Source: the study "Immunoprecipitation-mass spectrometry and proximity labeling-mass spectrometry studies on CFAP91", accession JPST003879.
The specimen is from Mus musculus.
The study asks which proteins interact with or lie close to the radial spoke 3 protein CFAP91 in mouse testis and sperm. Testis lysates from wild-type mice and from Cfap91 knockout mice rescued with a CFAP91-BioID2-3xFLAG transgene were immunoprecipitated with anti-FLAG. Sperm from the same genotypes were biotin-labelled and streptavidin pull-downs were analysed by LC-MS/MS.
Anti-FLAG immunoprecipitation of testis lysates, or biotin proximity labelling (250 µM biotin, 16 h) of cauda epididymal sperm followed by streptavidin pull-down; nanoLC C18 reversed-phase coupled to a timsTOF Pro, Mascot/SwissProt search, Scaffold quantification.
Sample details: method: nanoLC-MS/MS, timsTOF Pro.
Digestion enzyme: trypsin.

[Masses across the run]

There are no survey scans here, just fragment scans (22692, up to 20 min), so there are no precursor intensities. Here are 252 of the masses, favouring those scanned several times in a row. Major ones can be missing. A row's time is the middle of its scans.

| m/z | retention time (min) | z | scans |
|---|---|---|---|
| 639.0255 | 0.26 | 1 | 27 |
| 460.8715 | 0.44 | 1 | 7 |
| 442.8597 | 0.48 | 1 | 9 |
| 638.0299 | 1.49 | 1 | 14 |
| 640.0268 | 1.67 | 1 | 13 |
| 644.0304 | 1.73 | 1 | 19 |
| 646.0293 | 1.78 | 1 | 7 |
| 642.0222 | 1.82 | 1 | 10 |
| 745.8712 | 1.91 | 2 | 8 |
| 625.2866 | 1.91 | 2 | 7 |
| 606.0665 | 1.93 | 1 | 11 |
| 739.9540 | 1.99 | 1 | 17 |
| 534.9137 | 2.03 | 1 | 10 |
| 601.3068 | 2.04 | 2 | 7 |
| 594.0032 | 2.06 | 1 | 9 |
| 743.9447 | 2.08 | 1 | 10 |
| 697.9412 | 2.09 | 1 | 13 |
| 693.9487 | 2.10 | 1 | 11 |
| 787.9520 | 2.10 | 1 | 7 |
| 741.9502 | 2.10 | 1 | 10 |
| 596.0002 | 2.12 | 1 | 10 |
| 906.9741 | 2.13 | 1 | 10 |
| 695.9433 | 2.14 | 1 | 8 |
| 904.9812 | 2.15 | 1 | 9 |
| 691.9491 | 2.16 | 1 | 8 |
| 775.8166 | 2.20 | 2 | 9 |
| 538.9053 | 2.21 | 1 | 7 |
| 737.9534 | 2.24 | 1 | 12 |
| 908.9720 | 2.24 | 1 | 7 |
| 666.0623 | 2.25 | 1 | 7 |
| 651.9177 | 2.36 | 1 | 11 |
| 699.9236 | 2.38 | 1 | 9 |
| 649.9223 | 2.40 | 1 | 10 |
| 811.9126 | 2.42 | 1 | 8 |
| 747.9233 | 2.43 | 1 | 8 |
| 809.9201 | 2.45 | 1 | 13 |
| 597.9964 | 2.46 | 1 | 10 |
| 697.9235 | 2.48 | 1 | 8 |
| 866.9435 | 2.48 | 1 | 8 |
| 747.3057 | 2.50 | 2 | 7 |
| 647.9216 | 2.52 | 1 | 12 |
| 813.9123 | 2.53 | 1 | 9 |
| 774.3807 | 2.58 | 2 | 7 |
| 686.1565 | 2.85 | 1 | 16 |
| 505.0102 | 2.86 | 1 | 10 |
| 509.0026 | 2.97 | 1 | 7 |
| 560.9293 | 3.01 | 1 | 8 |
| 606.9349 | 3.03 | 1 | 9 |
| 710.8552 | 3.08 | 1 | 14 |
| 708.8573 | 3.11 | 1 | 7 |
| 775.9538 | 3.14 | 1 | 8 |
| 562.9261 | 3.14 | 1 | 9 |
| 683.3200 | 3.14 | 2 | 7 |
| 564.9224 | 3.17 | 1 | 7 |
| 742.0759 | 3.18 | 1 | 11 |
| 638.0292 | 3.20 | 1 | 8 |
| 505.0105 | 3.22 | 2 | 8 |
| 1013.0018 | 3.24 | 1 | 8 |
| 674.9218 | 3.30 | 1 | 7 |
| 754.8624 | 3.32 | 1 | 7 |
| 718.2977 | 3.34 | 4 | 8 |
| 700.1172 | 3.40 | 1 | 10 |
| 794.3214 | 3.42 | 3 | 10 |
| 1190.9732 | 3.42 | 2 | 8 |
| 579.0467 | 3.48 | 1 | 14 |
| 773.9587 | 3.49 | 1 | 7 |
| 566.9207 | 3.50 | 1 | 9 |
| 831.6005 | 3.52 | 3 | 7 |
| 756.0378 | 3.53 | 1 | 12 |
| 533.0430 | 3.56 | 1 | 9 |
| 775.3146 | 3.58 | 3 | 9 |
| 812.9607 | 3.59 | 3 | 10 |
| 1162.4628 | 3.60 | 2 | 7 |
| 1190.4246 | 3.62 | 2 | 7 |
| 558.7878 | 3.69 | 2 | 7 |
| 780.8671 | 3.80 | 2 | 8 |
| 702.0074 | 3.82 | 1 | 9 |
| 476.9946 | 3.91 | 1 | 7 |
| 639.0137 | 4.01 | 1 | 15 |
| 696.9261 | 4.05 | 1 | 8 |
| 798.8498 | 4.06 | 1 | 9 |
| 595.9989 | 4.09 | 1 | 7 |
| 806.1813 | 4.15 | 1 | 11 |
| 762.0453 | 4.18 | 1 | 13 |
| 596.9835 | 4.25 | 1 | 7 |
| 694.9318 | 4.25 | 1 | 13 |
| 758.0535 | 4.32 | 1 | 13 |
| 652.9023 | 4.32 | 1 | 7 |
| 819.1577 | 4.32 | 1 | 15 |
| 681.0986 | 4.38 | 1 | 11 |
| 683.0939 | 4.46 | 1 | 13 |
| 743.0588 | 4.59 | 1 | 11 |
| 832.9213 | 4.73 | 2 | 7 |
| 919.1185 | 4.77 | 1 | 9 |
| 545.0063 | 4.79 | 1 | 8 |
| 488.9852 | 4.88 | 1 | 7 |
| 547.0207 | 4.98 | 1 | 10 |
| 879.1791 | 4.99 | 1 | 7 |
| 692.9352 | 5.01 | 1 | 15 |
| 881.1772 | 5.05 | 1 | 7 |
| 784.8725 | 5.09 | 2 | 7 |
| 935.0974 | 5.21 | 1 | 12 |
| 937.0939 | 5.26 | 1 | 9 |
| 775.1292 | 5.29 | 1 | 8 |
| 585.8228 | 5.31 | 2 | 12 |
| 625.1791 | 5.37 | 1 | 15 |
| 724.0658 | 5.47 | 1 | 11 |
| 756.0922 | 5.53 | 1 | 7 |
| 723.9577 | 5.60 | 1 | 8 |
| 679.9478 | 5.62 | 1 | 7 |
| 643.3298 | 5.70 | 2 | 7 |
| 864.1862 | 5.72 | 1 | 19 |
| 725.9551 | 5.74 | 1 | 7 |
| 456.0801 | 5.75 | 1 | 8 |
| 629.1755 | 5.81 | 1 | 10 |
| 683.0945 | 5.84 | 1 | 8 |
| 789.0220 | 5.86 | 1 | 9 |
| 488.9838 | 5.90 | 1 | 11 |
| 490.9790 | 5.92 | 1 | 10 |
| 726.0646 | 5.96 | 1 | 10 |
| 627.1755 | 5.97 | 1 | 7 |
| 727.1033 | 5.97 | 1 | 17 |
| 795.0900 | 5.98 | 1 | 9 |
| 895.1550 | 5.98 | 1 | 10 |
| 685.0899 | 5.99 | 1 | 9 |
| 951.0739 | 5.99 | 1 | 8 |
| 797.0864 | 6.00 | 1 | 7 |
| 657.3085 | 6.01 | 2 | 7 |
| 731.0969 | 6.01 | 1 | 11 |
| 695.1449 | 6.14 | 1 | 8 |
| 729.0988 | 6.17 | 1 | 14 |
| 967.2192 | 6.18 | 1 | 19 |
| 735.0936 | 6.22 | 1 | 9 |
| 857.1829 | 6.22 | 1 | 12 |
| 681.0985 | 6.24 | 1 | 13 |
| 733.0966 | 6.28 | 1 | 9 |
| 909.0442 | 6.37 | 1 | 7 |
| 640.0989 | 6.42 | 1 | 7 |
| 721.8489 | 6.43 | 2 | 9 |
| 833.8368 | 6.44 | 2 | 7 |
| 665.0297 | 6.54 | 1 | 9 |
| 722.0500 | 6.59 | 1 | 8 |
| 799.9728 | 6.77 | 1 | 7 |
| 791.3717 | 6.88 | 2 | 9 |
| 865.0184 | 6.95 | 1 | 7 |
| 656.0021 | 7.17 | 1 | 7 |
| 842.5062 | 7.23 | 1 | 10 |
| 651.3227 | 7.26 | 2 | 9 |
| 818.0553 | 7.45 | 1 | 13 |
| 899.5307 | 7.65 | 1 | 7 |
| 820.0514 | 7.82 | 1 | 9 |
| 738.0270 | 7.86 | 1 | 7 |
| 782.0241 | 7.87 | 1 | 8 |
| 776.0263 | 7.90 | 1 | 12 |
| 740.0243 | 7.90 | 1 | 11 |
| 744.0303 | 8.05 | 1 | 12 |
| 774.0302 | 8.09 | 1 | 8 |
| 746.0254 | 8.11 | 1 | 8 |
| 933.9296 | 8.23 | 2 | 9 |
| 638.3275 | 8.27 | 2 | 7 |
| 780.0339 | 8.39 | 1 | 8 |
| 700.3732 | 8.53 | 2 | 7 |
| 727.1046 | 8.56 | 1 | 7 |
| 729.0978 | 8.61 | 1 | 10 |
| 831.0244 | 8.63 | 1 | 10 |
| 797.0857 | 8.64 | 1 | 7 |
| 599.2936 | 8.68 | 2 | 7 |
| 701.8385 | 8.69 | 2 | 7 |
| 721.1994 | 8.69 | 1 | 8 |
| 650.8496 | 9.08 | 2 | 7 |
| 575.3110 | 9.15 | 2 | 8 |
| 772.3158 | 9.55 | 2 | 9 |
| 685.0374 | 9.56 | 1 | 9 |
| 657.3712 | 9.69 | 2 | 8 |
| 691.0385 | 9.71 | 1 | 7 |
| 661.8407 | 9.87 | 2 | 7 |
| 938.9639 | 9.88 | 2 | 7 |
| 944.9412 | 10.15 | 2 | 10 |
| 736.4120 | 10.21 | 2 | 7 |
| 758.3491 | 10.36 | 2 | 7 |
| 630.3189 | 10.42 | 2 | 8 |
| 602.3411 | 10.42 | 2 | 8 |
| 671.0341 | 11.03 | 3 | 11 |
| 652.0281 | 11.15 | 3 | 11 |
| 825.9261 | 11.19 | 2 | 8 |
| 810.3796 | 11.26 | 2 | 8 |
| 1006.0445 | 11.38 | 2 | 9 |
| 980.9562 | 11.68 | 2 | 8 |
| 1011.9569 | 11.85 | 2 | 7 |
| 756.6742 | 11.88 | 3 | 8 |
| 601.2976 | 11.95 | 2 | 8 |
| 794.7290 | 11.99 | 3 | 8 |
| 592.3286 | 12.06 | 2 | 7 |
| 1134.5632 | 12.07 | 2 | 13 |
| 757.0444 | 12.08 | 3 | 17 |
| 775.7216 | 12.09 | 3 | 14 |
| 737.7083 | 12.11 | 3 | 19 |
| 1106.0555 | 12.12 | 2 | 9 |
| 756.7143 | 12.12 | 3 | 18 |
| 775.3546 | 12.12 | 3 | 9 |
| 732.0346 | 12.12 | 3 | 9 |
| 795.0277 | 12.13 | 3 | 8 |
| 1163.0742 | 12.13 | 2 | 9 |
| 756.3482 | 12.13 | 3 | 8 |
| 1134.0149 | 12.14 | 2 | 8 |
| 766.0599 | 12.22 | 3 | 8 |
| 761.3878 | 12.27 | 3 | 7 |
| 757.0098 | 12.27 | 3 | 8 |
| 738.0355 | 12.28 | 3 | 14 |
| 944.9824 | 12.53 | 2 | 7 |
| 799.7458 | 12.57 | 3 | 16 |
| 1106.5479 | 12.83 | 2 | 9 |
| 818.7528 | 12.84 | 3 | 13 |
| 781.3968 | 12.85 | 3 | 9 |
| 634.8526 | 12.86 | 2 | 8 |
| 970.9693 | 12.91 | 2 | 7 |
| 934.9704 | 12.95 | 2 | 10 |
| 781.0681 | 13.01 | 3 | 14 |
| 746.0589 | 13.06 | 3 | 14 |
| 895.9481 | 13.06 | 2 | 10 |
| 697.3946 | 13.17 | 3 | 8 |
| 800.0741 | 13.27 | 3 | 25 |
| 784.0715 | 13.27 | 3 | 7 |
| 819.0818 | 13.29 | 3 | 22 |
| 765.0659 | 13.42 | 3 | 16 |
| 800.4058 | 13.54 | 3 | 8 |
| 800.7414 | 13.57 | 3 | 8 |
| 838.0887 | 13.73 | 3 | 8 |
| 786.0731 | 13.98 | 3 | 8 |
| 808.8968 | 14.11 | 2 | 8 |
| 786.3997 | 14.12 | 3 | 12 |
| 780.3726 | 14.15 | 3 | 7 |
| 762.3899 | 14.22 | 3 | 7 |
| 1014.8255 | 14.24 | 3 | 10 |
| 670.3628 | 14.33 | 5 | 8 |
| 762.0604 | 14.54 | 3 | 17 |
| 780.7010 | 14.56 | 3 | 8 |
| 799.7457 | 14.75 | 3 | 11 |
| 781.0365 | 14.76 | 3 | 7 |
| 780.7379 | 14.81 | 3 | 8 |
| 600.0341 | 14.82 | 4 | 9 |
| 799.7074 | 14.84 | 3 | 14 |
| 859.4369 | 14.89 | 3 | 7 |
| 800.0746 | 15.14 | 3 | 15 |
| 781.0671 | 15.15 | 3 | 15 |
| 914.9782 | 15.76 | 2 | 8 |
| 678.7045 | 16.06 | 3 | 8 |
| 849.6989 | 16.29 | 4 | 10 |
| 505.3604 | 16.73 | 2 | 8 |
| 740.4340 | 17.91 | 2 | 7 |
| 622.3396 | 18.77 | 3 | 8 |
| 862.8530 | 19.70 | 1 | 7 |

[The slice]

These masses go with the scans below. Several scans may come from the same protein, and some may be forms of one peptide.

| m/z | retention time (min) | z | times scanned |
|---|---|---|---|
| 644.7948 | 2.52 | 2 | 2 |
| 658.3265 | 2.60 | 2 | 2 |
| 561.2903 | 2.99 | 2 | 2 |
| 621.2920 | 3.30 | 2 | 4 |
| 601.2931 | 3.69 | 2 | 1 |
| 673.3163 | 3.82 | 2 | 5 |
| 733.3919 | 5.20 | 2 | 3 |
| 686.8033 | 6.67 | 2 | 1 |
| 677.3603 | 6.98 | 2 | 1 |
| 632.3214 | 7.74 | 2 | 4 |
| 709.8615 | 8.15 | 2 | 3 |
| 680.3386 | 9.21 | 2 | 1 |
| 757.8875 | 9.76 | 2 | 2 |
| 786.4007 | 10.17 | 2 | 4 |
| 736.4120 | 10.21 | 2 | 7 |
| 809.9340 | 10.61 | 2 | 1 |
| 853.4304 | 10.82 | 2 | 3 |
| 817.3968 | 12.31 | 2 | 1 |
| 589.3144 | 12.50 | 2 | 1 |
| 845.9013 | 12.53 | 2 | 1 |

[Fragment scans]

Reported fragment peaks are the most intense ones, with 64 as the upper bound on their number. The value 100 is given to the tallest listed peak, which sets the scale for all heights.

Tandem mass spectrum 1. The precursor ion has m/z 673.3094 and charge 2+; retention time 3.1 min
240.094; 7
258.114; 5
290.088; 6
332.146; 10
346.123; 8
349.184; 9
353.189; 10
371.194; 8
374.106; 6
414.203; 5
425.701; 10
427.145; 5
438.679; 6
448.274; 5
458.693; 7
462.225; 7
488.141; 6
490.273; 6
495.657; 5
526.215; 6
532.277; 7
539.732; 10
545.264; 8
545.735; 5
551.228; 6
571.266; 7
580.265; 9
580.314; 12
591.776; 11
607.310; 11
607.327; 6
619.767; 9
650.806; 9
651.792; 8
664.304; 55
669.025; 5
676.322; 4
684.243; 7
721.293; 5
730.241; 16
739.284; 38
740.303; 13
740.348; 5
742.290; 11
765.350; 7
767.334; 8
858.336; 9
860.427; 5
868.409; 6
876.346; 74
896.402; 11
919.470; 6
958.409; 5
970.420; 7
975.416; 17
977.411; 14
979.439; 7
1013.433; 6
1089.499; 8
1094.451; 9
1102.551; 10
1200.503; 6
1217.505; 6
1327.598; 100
What each peak is: 739.284 y6 | 876.346 y7 +H | 438.679 y7++ | 975.416 y8 +V | 580.265 y10++ +AL | 371.194 b3 +(cam)-EAL | 607.327 b5 +VH | 896.402 b7 +C(cam)E | 332.146 y3-NH3 | 721.293 y6-H2O | 858.336 y7-H2O | 958.409 y8-NH3 | 571.266 y10-H2O++ | 240.094 b2-H2O | 979.439 b8-H2O | 1094.451 b9-H2O | 664.304 parent-H2O++ | 346.123 ETD internal
Matches: {"(cam)-EALVHC(cam)ETDSK": "60%", "E(cam)ALVHC(cam)ETDSK": "25%"}

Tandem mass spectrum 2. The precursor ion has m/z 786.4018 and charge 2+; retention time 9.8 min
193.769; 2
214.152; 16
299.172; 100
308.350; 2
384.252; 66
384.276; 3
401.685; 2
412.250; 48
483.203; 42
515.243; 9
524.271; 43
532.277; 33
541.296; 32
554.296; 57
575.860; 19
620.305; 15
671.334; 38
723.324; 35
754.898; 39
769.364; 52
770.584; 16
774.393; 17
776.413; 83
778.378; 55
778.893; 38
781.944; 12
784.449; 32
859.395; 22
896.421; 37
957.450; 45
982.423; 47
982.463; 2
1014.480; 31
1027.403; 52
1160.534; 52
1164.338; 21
What each peak is: 532.277 y4 | 774.393 y6 +LE | 1160.534 y9 +EEQ | 299.172 b3 +IGQ | 412.250 b4 +L | 541.296 b5 +E | 515.243 y4-NH3 | 1014.480 y8-NH3 | 524.271 b5-NH3
Matches: {"IGQLEEQLEQE(cam)AK": "35%"}

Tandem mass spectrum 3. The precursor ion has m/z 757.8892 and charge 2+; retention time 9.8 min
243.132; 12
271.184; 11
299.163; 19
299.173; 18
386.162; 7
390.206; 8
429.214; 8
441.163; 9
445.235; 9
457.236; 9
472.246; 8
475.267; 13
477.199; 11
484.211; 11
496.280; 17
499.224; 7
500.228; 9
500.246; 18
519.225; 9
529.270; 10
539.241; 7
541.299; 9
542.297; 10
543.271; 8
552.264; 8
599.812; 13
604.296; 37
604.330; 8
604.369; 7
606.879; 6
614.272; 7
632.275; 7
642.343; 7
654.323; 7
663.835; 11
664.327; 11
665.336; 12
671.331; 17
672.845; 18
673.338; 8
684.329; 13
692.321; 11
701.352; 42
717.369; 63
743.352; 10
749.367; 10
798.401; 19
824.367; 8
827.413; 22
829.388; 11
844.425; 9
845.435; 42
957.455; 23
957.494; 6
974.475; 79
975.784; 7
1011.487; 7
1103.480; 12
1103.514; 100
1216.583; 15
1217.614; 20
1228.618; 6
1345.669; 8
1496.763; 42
What each peak is: 604.296 y5 | 717.369 y6 +L | 845.435 y7 +Q | 974.475 y8 +E | 1103.514 y9 +E | 552.264 y9++ | 1216.583 y10 +L | 672.845 y11++ +Q | 701.352 y12++ +G | 299.173 b3 +IGQ | 541.299 b5 +LE | 798.401 b7 +EQ | 457.236 y4-H2O | 827.413 y7-H2O | 957.455 y8-NH3 | 599.812 y10-H2O++ | 663.835 y11-H2O++ | 664.327 y11-NH3++ | 749.367 parent-NH3++ | 243.132 LE internal
Matches: {"IGQLEEQLEQEAK": "99%"}

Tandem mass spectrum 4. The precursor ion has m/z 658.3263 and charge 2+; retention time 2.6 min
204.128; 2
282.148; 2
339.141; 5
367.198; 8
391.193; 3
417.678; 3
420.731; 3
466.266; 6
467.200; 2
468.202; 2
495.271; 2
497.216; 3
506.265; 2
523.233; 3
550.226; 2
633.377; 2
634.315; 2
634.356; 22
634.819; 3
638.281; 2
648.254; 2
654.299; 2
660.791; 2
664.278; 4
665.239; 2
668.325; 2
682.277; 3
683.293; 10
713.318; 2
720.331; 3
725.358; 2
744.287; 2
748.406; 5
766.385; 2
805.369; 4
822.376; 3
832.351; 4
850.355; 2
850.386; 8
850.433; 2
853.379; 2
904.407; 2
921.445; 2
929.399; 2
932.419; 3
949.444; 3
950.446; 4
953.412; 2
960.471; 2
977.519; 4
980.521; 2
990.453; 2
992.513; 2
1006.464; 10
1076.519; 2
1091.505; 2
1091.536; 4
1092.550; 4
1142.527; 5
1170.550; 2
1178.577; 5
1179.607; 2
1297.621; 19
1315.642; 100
What each peak is: 367.198 y3 +GYK | 466.266 y4 +V | 634.356 y6 +PA | 748.406 y7 +N | 977.519 y9 +QT | 1091.536 y10 +N | 1178.577 y11 +S | 339.141 b3 +HSN | 467.200 b4 +Q | 682.277 b6 +TN | 850.386 b8 +PA | 949.444 b9 +V | 1006.464 b10 +G | 960.471 y9-NH3 | 664.278 b6-H2O | 932.419 b9-NH3 | 654.299 a6 | 1315.642 parent
Matches: {"HSNQTNPAVGYK": "99%"}

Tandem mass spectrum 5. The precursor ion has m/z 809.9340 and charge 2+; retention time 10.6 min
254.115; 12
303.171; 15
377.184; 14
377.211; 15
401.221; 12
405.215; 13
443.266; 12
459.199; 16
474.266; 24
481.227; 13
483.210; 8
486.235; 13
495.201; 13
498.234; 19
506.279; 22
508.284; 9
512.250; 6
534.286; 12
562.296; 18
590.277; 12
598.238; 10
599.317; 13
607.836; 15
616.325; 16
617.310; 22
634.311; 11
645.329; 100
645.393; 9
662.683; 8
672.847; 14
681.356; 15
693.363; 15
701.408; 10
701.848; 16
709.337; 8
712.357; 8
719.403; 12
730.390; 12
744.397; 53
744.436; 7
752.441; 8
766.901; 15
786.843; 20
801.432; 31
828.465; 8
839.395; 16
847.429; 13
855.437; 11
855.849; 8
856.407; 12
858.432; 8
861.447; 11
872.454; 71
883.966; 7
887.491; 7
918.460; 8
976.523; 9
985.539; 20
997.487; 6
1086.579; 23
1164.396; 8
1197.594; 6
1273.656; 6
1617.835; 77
What each peak is: 474.266 y4 | 645.329 y6 +GN | 744.397 y7 +V | 872.454 y8 +Q | 985.539 y9 +I | 1086.579 y10 +T | 607.836 y11++ +Q | 681.356 y12++ +F | 405.215 b4 | 634.311 b6 +QT | 1273.656 b12 | 855.437 y8-NH3 | 599.317 y11-NH3++ | 672.847 y12-NH3++ | 730.390 b7-NH3 | 858.432 b8-NH3 | 801.432 parent-NH3++
Matches: {"SLGFQTIQVGNQQAK": "99%"}

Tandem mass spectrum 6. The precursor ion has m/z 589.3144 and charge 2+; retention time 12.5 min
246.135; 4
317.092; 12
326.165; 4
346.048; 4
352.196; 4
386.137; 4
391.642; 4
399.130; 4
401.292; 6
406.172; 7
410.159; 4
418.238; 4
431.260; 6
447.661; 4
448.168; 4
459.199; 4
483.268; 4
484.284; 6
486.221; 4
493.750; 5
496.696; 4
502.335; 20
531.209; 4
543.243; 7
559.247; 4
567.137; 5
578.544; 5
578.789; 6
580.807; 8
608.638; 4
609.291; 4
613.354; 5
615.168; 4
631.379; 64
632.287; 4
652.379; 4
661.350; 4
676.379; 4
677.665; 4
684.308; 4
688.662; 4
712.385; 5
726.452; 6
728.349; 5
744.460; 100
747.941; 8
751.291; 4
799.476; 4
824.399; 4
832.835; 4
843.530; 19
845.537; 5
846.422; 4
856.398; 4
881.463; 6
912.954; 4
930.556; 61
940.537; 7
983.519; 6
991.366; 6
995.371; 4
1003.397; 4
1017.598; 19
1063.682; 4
What each peak is: 401.292 y3 +IIR | 502.335 y4 +T | 631.379 y5 +E | 744.460 y6 +L | 843.530 y7 +V | 930.556 y8 +S | 1017.598 y9 +S | 726.452 y6-H2O | 317.092 b3-H2O | 580.807 parent-NH3++
Matches: {"C(cam)SSVLETIIR": "99%"}

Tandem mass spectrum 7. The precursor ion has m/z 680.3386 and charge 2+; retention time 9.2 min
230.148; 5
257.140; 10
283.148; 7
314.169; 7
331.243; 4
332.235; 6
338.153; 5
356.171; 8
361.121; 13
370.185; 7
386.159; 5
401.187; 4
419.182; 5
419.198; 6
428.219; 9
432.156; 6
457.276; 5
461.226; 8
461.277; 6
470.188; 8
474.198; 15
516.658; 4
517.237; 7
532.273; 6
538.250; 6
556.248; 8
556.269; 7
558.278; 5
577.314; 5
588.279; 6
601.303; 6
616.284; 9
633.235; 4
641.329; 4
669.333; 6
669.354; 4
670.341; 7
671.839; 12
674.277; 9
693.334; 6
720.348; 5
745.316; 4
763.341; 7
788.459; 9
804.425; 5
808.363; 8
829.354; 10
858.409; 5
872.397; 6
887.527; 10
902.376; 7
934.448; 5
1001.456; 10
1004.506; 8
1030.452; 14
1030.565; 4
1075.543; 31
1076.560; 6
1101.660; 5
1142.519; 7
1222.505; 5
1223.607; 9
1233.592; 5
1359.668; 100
What each peak is: 804.425 y7 | 1004.506 y9 +AE | 1075.543 y10 +A | 356.171 b3 +HFA | 556.248 b5 +AE | 669.333 b6 +I | 829.354 b7 +C(cam) | 1142.519 b10 +AEI | 257.140 a2 | 1359.668 parent
Matches: {"HFAAEIC(cam)AEIAK": "99%"}

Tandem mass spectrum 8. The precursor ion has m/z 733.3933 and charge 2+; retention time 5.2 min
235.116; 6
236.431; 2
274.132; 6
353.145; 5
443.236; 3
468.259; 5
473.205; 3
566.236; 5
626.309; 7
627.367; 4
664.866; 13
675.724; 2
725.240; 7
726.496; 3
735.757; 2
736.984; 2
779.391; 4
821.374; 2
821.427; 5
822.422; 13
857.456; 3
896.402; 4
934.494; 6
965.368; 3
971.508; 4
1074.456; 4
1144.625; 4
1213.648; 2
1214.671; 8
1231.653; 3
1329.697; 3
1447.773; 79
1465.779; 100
What each peak is: 821.427 y7 | 934.494 y8 +L | 1144.625 y10 +PL | 1231.653 y11 +S | 664.866 y12++ +P | 235.116 b2 +HP | 1213.648 y11-H2O | 627.367 b6-H2O | 857.456 b8-NH3 | 1465.779 parent
Matches: {"HPSPLLTQTQTSR": "90%"}

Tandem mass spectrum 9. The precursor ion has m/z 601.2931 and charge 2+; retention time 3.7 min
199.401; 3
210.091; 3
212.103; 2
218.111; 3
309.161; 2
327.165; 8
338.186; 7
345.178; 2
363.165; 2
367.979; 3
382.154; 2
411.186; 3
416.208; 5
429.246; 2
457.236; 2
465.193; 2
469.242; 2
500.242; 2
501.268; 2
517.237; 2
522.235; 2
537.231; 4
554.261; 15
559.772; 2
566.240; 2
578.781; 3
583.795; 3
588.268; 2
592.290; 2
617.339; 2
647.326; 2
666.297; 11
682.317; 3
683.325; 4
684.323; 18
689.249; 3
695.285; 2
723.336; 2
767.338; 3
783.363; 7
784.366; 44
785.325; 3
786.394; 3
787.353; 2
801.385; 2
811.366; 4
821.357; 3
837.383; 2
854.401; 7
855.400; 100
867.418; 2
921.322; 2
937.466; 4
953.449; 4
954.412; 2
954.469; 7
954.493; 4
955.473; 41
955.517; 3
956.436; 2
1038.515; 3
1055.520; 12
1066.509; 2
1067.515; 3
What each peak is: -
Matches: not identified

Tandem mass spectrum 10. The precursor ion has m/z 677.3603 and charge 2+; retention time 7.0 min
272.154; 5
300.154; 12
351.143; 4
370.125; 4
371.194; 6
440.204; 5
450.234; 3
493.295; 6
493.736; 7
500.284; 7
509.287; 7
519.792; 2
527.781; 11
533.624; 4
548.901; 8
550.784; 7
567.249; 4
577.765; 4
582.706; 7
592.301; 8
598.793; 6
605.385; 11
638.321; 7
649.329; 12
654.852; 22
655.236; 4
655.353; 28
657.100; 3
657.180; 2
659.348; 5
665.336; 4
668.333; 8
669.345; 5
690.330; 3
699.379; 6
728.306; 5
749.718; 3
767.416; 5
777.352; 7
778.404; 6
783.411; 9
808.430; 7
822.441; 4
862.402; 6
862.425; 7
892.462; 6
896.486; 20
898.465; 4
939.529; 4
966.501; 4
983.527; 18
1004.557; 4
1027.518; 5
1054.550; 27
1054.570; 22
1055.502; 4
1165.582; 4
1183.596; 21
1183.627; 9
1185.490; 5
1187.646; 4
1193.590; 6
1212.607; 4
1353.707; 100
What each peak is: 655.353 y5 | 783.411 y6 +Q | 896.486 y7 +L | 983.527 y8 +S | 1054.570 y9 +A | 527.781 y9++ | 1183.596 y10 +E | 592.301 y10++ | 300.154 b2 +(cam)-IE | 371.194 b3 +A | 699.379 b6 +SLQ | 500.284 y4-H2O | 638.321 y5-NH3 | 966.501 y8-NH3 | 1165.582 y10-H2O | 1353.707 parent
Matches: {"(cam)-IEASLQHEITR": "85%"}

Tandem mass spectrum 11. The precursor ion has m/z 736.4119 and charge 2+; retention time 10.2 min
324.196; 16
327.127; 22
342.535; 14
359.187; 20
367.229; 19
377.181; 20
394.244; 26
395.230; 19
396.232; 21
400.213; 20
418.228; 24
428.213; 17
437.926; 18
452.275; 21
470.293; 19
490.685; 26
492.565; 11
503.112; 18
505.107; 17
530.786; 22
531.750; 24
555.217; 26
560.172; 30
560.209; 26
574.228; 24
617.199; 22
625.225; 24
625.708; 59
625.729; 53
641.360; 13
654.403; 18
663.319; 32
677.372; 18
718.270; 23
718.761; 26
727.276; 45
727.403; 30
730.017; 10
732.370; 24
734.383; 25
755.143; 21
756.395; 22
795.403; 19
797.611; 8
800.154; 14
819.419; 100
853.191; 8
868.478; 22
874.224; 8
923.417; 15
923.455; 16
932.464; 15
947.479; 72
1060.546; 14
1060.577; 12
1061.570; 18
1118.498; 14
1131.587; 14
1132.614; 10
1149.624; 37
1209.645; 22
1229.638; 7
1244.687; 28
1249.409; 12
What each peak is: 819.419 y7 | 947.479 y8 +Q | 1060.577 y9 +L | 530.786 y9++ | 1131.587 y10 +A | 1244.687 y11 +L | 868.478 b8 | 324.196 b3-NH3 | 394.244 b4-H2O | 395.230 b4-NH3 | 727.403 parent-H2O++
Matches: {"QVLALQSQLAD(cam)TK": "65%"}

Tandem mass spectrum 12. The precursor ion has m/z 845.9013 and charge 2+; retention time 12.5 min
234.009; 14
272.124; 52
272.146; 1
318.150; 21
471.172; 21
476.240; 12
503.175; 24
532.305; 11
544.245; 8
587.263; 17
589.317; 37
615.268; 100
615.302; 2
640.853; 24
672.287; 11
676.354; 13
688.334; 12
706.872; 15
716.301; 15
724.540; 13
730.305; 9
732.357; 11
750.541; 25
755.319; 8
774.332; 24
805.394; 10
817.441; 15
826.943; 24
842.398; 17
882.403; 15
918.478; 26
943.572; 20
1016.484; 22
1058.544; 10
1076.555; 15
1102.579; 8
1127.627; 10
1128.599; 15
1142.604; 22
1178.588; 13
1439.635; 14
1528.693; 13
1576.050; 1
What each peak is: 476.240 y4 | 589.317 y5 +L | 676.354 y6 +S | 805.394 y7 +E | 918.478 y8 +I | 1076.555 y10 +GT | 272.124 b2 +(cam)-VD | 615.268 b5 +DDL | 672.287 b6 +G | 1058.544 y10-H2O | 755.319 b7-H2O
Matches: {"(cam)-VDDDLGTIESLEEAK": "70%"}

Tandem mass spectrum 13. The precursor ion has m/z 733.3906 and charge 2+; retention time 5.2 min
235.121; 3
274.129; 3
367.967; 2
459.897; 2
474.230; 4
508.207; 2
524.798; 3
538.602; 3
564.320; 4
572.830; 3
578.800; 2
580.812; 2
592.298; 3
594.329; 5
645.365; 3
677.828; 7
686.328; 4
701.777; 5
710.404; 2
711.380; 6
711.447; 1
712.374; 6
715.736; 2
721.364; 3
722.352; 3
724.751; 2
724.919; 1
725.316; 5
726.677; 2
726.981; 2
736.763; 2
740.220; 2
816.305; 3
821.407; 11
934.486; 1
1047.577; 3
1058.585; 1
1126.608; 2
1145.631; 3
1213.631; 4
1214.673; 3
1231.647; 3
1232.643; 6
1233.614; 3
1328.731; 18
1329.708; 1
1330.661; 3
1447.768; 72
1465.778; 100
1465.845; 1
The same precursor as scan 8 and at about the same time. Shared peaks include that scan's b2, y8 and y11.
What each peak is: 592.298 y5 | 821.407 y7 +TQ | 934.486 y8 +L | 1047.577 y9 +L | 572.830 y10++ +P | 1231.647 y11 +S | 1328.731 y12 +P | 235.121 b2 +HP | 645.365 b6 | 474.230 y4-NH3 | 1126.608 y10-H2O | 1213.631 y11-H2O | 1465.778 parent
Matches: {"HPSPLLTQTQTSR": "99%"}

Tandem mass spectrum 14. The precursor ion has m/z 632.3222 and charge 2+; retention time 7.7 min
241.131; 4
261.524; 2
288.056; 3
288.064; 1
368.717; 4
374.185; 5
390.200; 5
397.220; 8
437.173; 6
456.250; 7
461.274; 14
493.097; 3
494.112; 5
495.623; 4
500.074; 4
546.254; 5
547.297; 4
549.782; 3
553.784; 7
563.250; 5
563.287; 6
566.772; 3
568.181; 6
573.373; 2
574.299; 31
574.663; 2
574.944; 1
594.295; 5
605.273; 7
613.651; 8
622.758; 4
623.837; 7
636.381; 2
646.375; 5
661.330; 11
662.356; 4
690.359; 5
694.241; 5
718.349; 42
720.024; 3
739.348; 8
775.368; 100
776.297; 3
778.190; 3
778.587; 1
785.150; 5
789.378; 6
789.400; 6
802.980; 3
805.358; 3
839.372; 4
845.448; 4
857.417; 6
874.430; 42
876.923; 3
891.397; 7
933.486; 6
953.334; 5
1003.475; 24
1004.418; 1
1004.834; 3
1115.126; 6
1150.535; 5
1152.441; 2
What each peak is: 574.299 y5 | 661.330 y6 +S | 718.349 y7 +G | 775.368 y8 +G | 1003.475 y10 +EV | 1150.535 y11 +F | 390.200 b3 +LFE | 690.359 b7 | 874.430 b9 +PS | 857.417 y9-NH3 | 566.772 y11-H2O++
Matches: {"LFEVGGSPSNTR": "99%"}

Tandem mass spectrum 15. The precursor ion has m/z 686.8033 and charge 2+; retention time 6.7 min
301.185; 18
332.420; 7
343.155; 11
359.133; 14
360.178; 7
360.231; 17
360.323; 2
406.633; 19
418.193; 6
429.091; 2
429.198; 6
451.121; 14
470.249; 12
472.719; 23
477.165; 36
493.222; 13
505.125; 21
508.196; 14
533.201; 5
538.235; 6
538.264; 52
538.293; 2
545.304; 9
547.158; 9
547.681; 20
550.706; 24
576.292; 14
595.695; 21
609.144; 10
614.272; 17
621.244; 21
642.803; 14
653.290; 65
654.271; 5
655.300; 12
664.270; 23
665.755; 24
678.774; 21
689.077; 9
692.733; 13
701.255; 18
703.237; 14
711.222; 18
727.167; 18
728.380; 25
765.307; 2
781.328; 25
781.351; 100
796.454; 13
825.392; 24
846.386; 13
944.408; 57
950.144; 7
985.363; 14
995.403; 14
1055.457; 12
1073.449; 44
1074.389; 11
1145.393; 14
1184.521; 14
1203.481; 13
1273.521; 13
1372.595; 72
What each peak is: 538.264 y4 | 653.290 y5 +D | 781.351 y6 +Q | 944.408 y7 +Y | 1073.449 y8 +E | 1273.521 y10 +AE | 429.198 b4 | 1055.457 y8-H2O | 1372.595 parent
Matches: {"VAEEYQDSFER": "99%"}

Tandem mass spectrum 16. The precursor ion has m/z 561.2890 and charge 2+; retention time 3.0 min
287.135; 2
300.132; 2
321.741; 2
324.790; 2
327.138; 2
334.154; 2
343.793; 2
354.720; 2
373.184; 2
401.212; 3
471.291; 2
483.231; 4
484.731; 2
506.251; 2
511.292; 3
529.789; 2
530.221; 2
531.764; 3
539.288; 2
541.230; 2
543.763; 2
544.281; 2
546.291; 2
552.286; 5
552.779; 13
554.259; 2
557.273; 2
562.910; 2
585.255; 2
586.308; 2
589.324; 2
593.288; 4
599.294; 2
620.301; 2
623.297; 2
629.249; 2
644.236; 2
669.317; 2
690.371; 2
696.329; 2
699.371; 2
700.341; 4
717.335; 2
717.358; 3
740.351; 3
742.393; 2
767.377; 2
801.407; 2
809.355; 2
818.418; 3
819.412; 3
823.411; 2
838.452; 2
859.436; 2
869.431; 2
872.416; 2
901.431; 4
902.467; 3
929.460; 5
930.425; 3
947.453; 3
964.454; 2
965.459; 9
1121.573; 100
What each peak is: 506.251 y4 | 593.288 y5 +S | 740.351 y6 +F | 965.459 y8 +PQ | 483.231 y8++ | 717.358 b6 | 818.418 b7 +T | 947.453 b8 +E | 287.135 y2-NH3 | 599.294 b5-NH3 | 700.341 b6-NH3 | 929.460 b8-H2O | 930.425 b8-NH3 | 552.286 parent-H2O++ | 552.779 parent-NH3++ | 373.184 PQF internal
Matches: {"RPQFSTTER": "99%"}

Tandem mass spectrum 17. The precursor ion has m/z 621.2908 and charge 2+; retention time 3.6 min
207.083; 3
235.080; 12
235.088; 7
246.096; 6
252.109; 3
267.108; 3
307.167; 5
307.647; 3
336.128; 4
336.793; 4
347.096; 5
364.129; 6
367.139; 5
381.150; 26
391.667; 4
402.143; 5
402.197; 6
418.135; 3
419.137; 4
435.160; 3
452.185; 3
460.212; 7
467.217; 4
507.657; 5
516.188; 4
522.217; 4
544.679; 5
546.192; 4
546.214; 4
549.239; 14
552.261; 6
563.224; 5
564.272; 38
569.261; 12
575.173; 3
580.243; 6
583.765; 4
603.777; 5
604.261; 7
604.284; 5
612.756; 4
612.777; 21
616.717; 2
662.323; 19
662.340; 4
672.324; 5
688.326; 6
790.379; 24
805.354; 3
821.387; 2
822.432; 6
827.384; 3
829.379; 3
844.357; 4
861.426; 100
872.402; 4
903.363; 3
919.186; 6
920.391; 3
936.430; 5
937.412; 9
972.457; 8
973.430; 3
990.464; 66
What each peak is: 549.239 y4 | 662.323 y5 +I | 790.379 y6 +Q | 861.426 y7 +A | 990.464 y8 +E | 564.272 y9++ +H | 252.109 b2 +NH | 381.150 b3 +E | 452.185 b4 +A | 580.243 b5 +Q | 821.387 b7 +IQ | 936.430 b8 +D | 972.457 y8-H2O | 973.430 y8-NH3 | 235.080 b2-NH3 | 364.129 b3-NH3 | 435.160 b4-NH3 | 563.224 b5-NH3 | 402.197 b7-H2O++ | 612.777 parent-NH3++ | 267.108 HE internal
Matches: {"NHEAQIQDMR": "99%"}

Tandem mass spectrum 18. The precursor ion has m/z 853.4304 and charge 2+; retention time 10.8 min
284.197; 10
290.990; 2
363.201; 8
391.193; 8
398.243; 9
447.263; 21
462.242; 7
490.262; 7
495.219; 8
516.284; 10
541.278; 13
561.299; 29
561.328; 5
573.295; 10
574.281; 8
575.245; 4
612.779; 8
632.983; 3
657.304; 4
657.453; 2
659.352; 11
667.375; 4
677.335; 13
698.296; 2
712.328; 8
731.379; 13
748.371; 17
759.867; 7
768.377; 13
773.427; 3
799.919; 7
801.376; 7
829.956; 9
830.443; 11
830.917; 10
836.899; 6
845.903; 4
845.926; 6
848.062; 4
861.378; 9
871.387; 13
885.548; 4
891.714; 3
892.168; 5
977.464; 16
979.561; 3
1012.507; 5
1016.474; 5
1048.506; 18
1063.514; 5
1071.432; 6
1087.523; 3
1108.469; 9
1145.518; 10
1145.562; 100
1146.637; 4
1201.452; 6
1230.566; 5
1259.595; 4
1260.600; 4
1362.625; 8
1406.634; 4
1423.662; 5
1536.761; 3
What each peak is: 677.335 y5 | 748.371 y6 +A | 977.464 y8 +TQ | 1048.506 y9 +A | 1145.562 y10 +P | 1259.595 y11 +N | 768.377 y13++ +IY | 284.197 b3 +AVI | 447.263 b4 +Y | 561.299 b5 +N | 830.443 b8 +PAT | 759.867 y13-NH3++ | 1012.507 b10-NH3 | 490.262 VIYN internal | 1260.600 y11 iso1
Matches: {"AVIYNPATQAD(cam)WTAK": "65%"}

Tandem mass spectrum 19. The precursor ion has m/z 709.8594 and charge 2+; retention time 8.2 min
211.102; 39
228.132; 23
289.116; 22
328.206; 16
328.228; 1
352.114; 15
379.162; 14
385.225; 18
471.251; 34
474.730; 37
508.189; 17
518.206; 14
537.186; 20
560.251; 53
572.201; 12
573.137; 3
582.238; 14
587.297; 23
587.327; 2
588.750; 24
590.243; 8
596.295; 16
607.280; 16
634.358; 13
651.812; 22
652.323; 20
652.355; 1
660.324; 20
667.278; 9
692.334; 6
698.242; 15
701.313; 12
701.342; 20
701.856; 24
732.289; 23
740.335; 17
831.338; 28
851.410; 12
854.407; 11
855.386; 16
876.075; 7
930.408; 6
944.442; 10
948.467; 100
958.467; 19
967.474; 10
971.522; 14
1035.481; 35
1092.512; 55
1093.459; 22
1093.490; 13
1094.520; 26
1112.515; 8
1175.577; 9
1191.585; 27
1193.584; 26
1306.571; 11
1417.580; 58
What each peak is: 634.358 y5 | 851.410 y7 +GC(cam) | 948.467 y8 +P | 474.730 y8++ | 1035.481 y9 +S | 1092.512 y10 +G | 1191.585 y11 +V | 596.295 y11++ | 660.324 y12++ +Q | 228.132 b2 +VQ | 471.251 b5 +VGS | 587.297 y11-H2O++ | 651.812 y12-NH3++ | 701.342 parent-NH3++ | 701.313 PGC(cam)C(cam)II internal
Matches: {"VQVGSPGC(cam)C(cam)IITK": "99%"}

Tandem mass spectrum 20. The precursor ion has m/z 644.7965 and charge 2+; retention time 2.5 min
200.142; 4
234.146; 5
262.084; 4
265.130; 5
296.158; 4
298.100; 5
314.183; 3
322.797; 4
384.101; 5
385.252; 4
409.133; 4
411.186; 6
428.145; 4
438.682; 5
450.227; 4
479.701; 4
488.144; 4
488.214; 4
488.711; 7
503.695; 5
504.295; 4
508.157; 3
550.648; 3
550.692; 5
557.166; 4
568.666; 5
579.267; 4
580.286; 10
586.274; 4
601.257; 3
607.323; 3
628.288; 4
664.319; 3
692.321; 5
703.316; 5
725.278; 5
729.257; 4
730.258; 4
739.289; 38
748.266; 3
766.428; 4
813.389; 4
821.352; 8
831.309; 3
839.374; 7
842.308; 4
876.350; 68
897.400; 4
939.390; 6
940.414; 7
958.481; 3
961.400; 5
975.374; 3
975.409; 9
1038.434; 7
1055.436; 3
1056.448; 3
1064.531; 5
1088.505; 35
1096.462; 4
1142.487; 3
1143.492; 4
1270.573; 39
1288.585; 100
What each peak is: 234.146 y2 +SK | 450.227 y4 +TD | 579.267 y5 +E | 739.289 y6 +C(cam) | 876.350 y7 +H | 438.682 y7++ | 975.409 y8 +V | 488.214 y8++ | 1088.505 y9 +L | 839.374 b7 | 940.414 b8 +T | 1055.436 b9 +D | 1142.487 b10 +S | 479.701 y8-NH3++ | 296.158 b3-H2O | 692.321 b6-H2O | 821.352 b7-H2O | 411.186 b7-H2O++ | 1288.585 parent | 1056.448 b9 iso1 | 1143.492 b10 iso1
Matches: {"EALVHC(cam)ETDSK": "99%"}

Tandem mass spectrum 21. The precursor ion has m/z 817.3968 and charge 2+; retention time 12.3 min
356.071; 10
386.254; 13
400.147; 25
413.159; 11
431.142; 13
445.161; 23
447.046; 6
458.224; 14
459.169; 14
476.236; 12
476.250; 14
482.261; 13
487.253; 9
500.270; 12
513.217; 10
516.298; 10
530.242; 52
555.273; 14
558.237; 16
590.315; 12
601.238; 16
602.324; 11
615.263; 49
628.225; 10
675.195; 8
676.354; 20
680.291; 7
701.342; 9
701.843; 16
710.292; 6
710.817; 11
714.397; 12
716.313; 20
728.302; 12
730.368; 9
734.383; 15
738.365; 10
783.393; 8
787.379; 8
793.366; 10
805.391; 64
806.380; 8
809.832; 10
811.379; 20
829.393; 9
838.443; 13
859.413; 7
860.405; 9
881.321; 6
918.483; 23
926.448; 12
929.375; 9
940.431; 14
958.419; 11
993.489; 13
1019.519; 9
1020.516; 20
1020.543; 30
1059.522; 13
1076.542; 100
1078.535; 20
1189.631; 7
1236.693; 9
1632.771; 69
What each peak is: 476.236 y4 | 676.354 y6 +SL | 805.391 y7 +E | 918.483 y8 +I | 1019.519 y9 +T | 1076.542 y10 +G | 1189.631 y11 +L | 445.161 b4 | 558.237 b5 +L | 615.263 b6 +G | 716.313 b7 +T | 829.393 b8 +I | 958.419 b9 +E | 458.224 y4-H2O | 787.379 y7-H2O | 1059.522 y10-NH3 | 701.342 y13-H2O++ | 701.843 y13-NH3++ | 811.379 b8-H2O | 940.431 b9-H2O | 530.242 a5 | 459.169 DDDL internal
Matches: {"VDDDLGTIESLEEAK": "99%"}

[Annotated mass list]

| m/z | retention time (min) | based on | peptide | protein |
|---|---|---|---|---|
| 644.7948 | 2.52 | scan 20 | EALVHC(cam)ETDSK | Ttc21b |
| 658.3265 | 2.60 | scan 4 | HSNQTNPAVGYK | Ttc21b |
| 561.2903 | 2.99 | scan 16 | RPQFSTTER | Ppp3cc |
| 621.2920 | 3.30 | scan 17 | NHEAQIQDMR | Myh10 |
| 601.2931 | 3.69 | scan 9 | no label | - |
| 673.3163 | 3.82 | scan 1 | (cam)-EALVHC(cam)ETDSK (site uncertain) | Ttc21b |
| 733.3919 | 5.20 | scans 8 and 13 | HPSPLLTQTQTSR | Ccp110 |
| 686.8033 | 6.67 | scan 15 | VAEEYQDSFER | Dnah17 |
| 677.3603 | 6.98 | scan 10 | (cam)-IEASLQHEITR | Myo5a |
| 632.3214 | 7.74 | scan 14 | LFEVGGSPSNTR | Ppp3cc |
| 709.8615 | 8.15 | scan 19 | VQVGSPGC(cam)C(cam)IITK | Catip |
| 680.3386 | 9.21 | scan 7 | HFAAEIC(cam)AEIAK | Ttc21b |
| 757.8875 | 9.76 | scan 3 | IGQLEEQLEQEAK | Myh10 |
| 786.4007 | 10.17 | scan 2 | IGQLEEQLEQE(cam)AK (only a guess) | Myh10, if the peptide is right |
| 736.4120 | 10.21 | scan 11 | QVLALQSQLAD(cam)TK (uncertain) | Myh10, if the peptide is right |
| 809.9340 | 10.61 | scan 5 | SLGFQTIQVGNQQAK | Catip |
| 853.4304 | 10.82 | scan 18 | AVIYNPATQAD(cam)WTAK (uncertain) | Myh10, if the peptide is right |
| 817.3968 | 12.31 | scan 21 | VDDDLGTIESLEEAK | Myh10 |
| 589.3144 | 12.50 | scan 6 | C(cam)SSVLETIIR | Ttc21b |
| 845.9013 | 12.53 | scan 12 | (cam)-VDDDLGTIESLEEAK (uncertain) | Myh10, if the peptide is right |

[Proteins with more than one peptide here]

- Scans 1, 4, 6, 7 and 20: 4 peptides of Tetratricopeptide repeat protein 21B (Ttc21b, Q0HA38). These scans cover residues 477-486, 880-891, 908-918 and 1259-1270 of its 1315 residues.
- Scans 3, 17 and 21: 3 peptides of Myosin-10 (Myh10, Q61879). These scans cover residues 1189-1198, 1380-1394 and 1823-1835 of its 1976 residues. Scans 2, 11, 12 and 18 may belong here too.
- Scans 5 and 19: 2 peptides of Ciliogenesis-associated TTC17-interacting protein (Catip, B9EKE5). These scans cover residues 199-213 and 245-257 of its 520 residues.
- Scans 14 and 16: 2 peptides of Serine/threonine-protein phosphatase 2B catalytic subunit gamma isoform (Ppp3cc, P48455). These scans cover residues 5-13 and 97-108 of its 513 residues.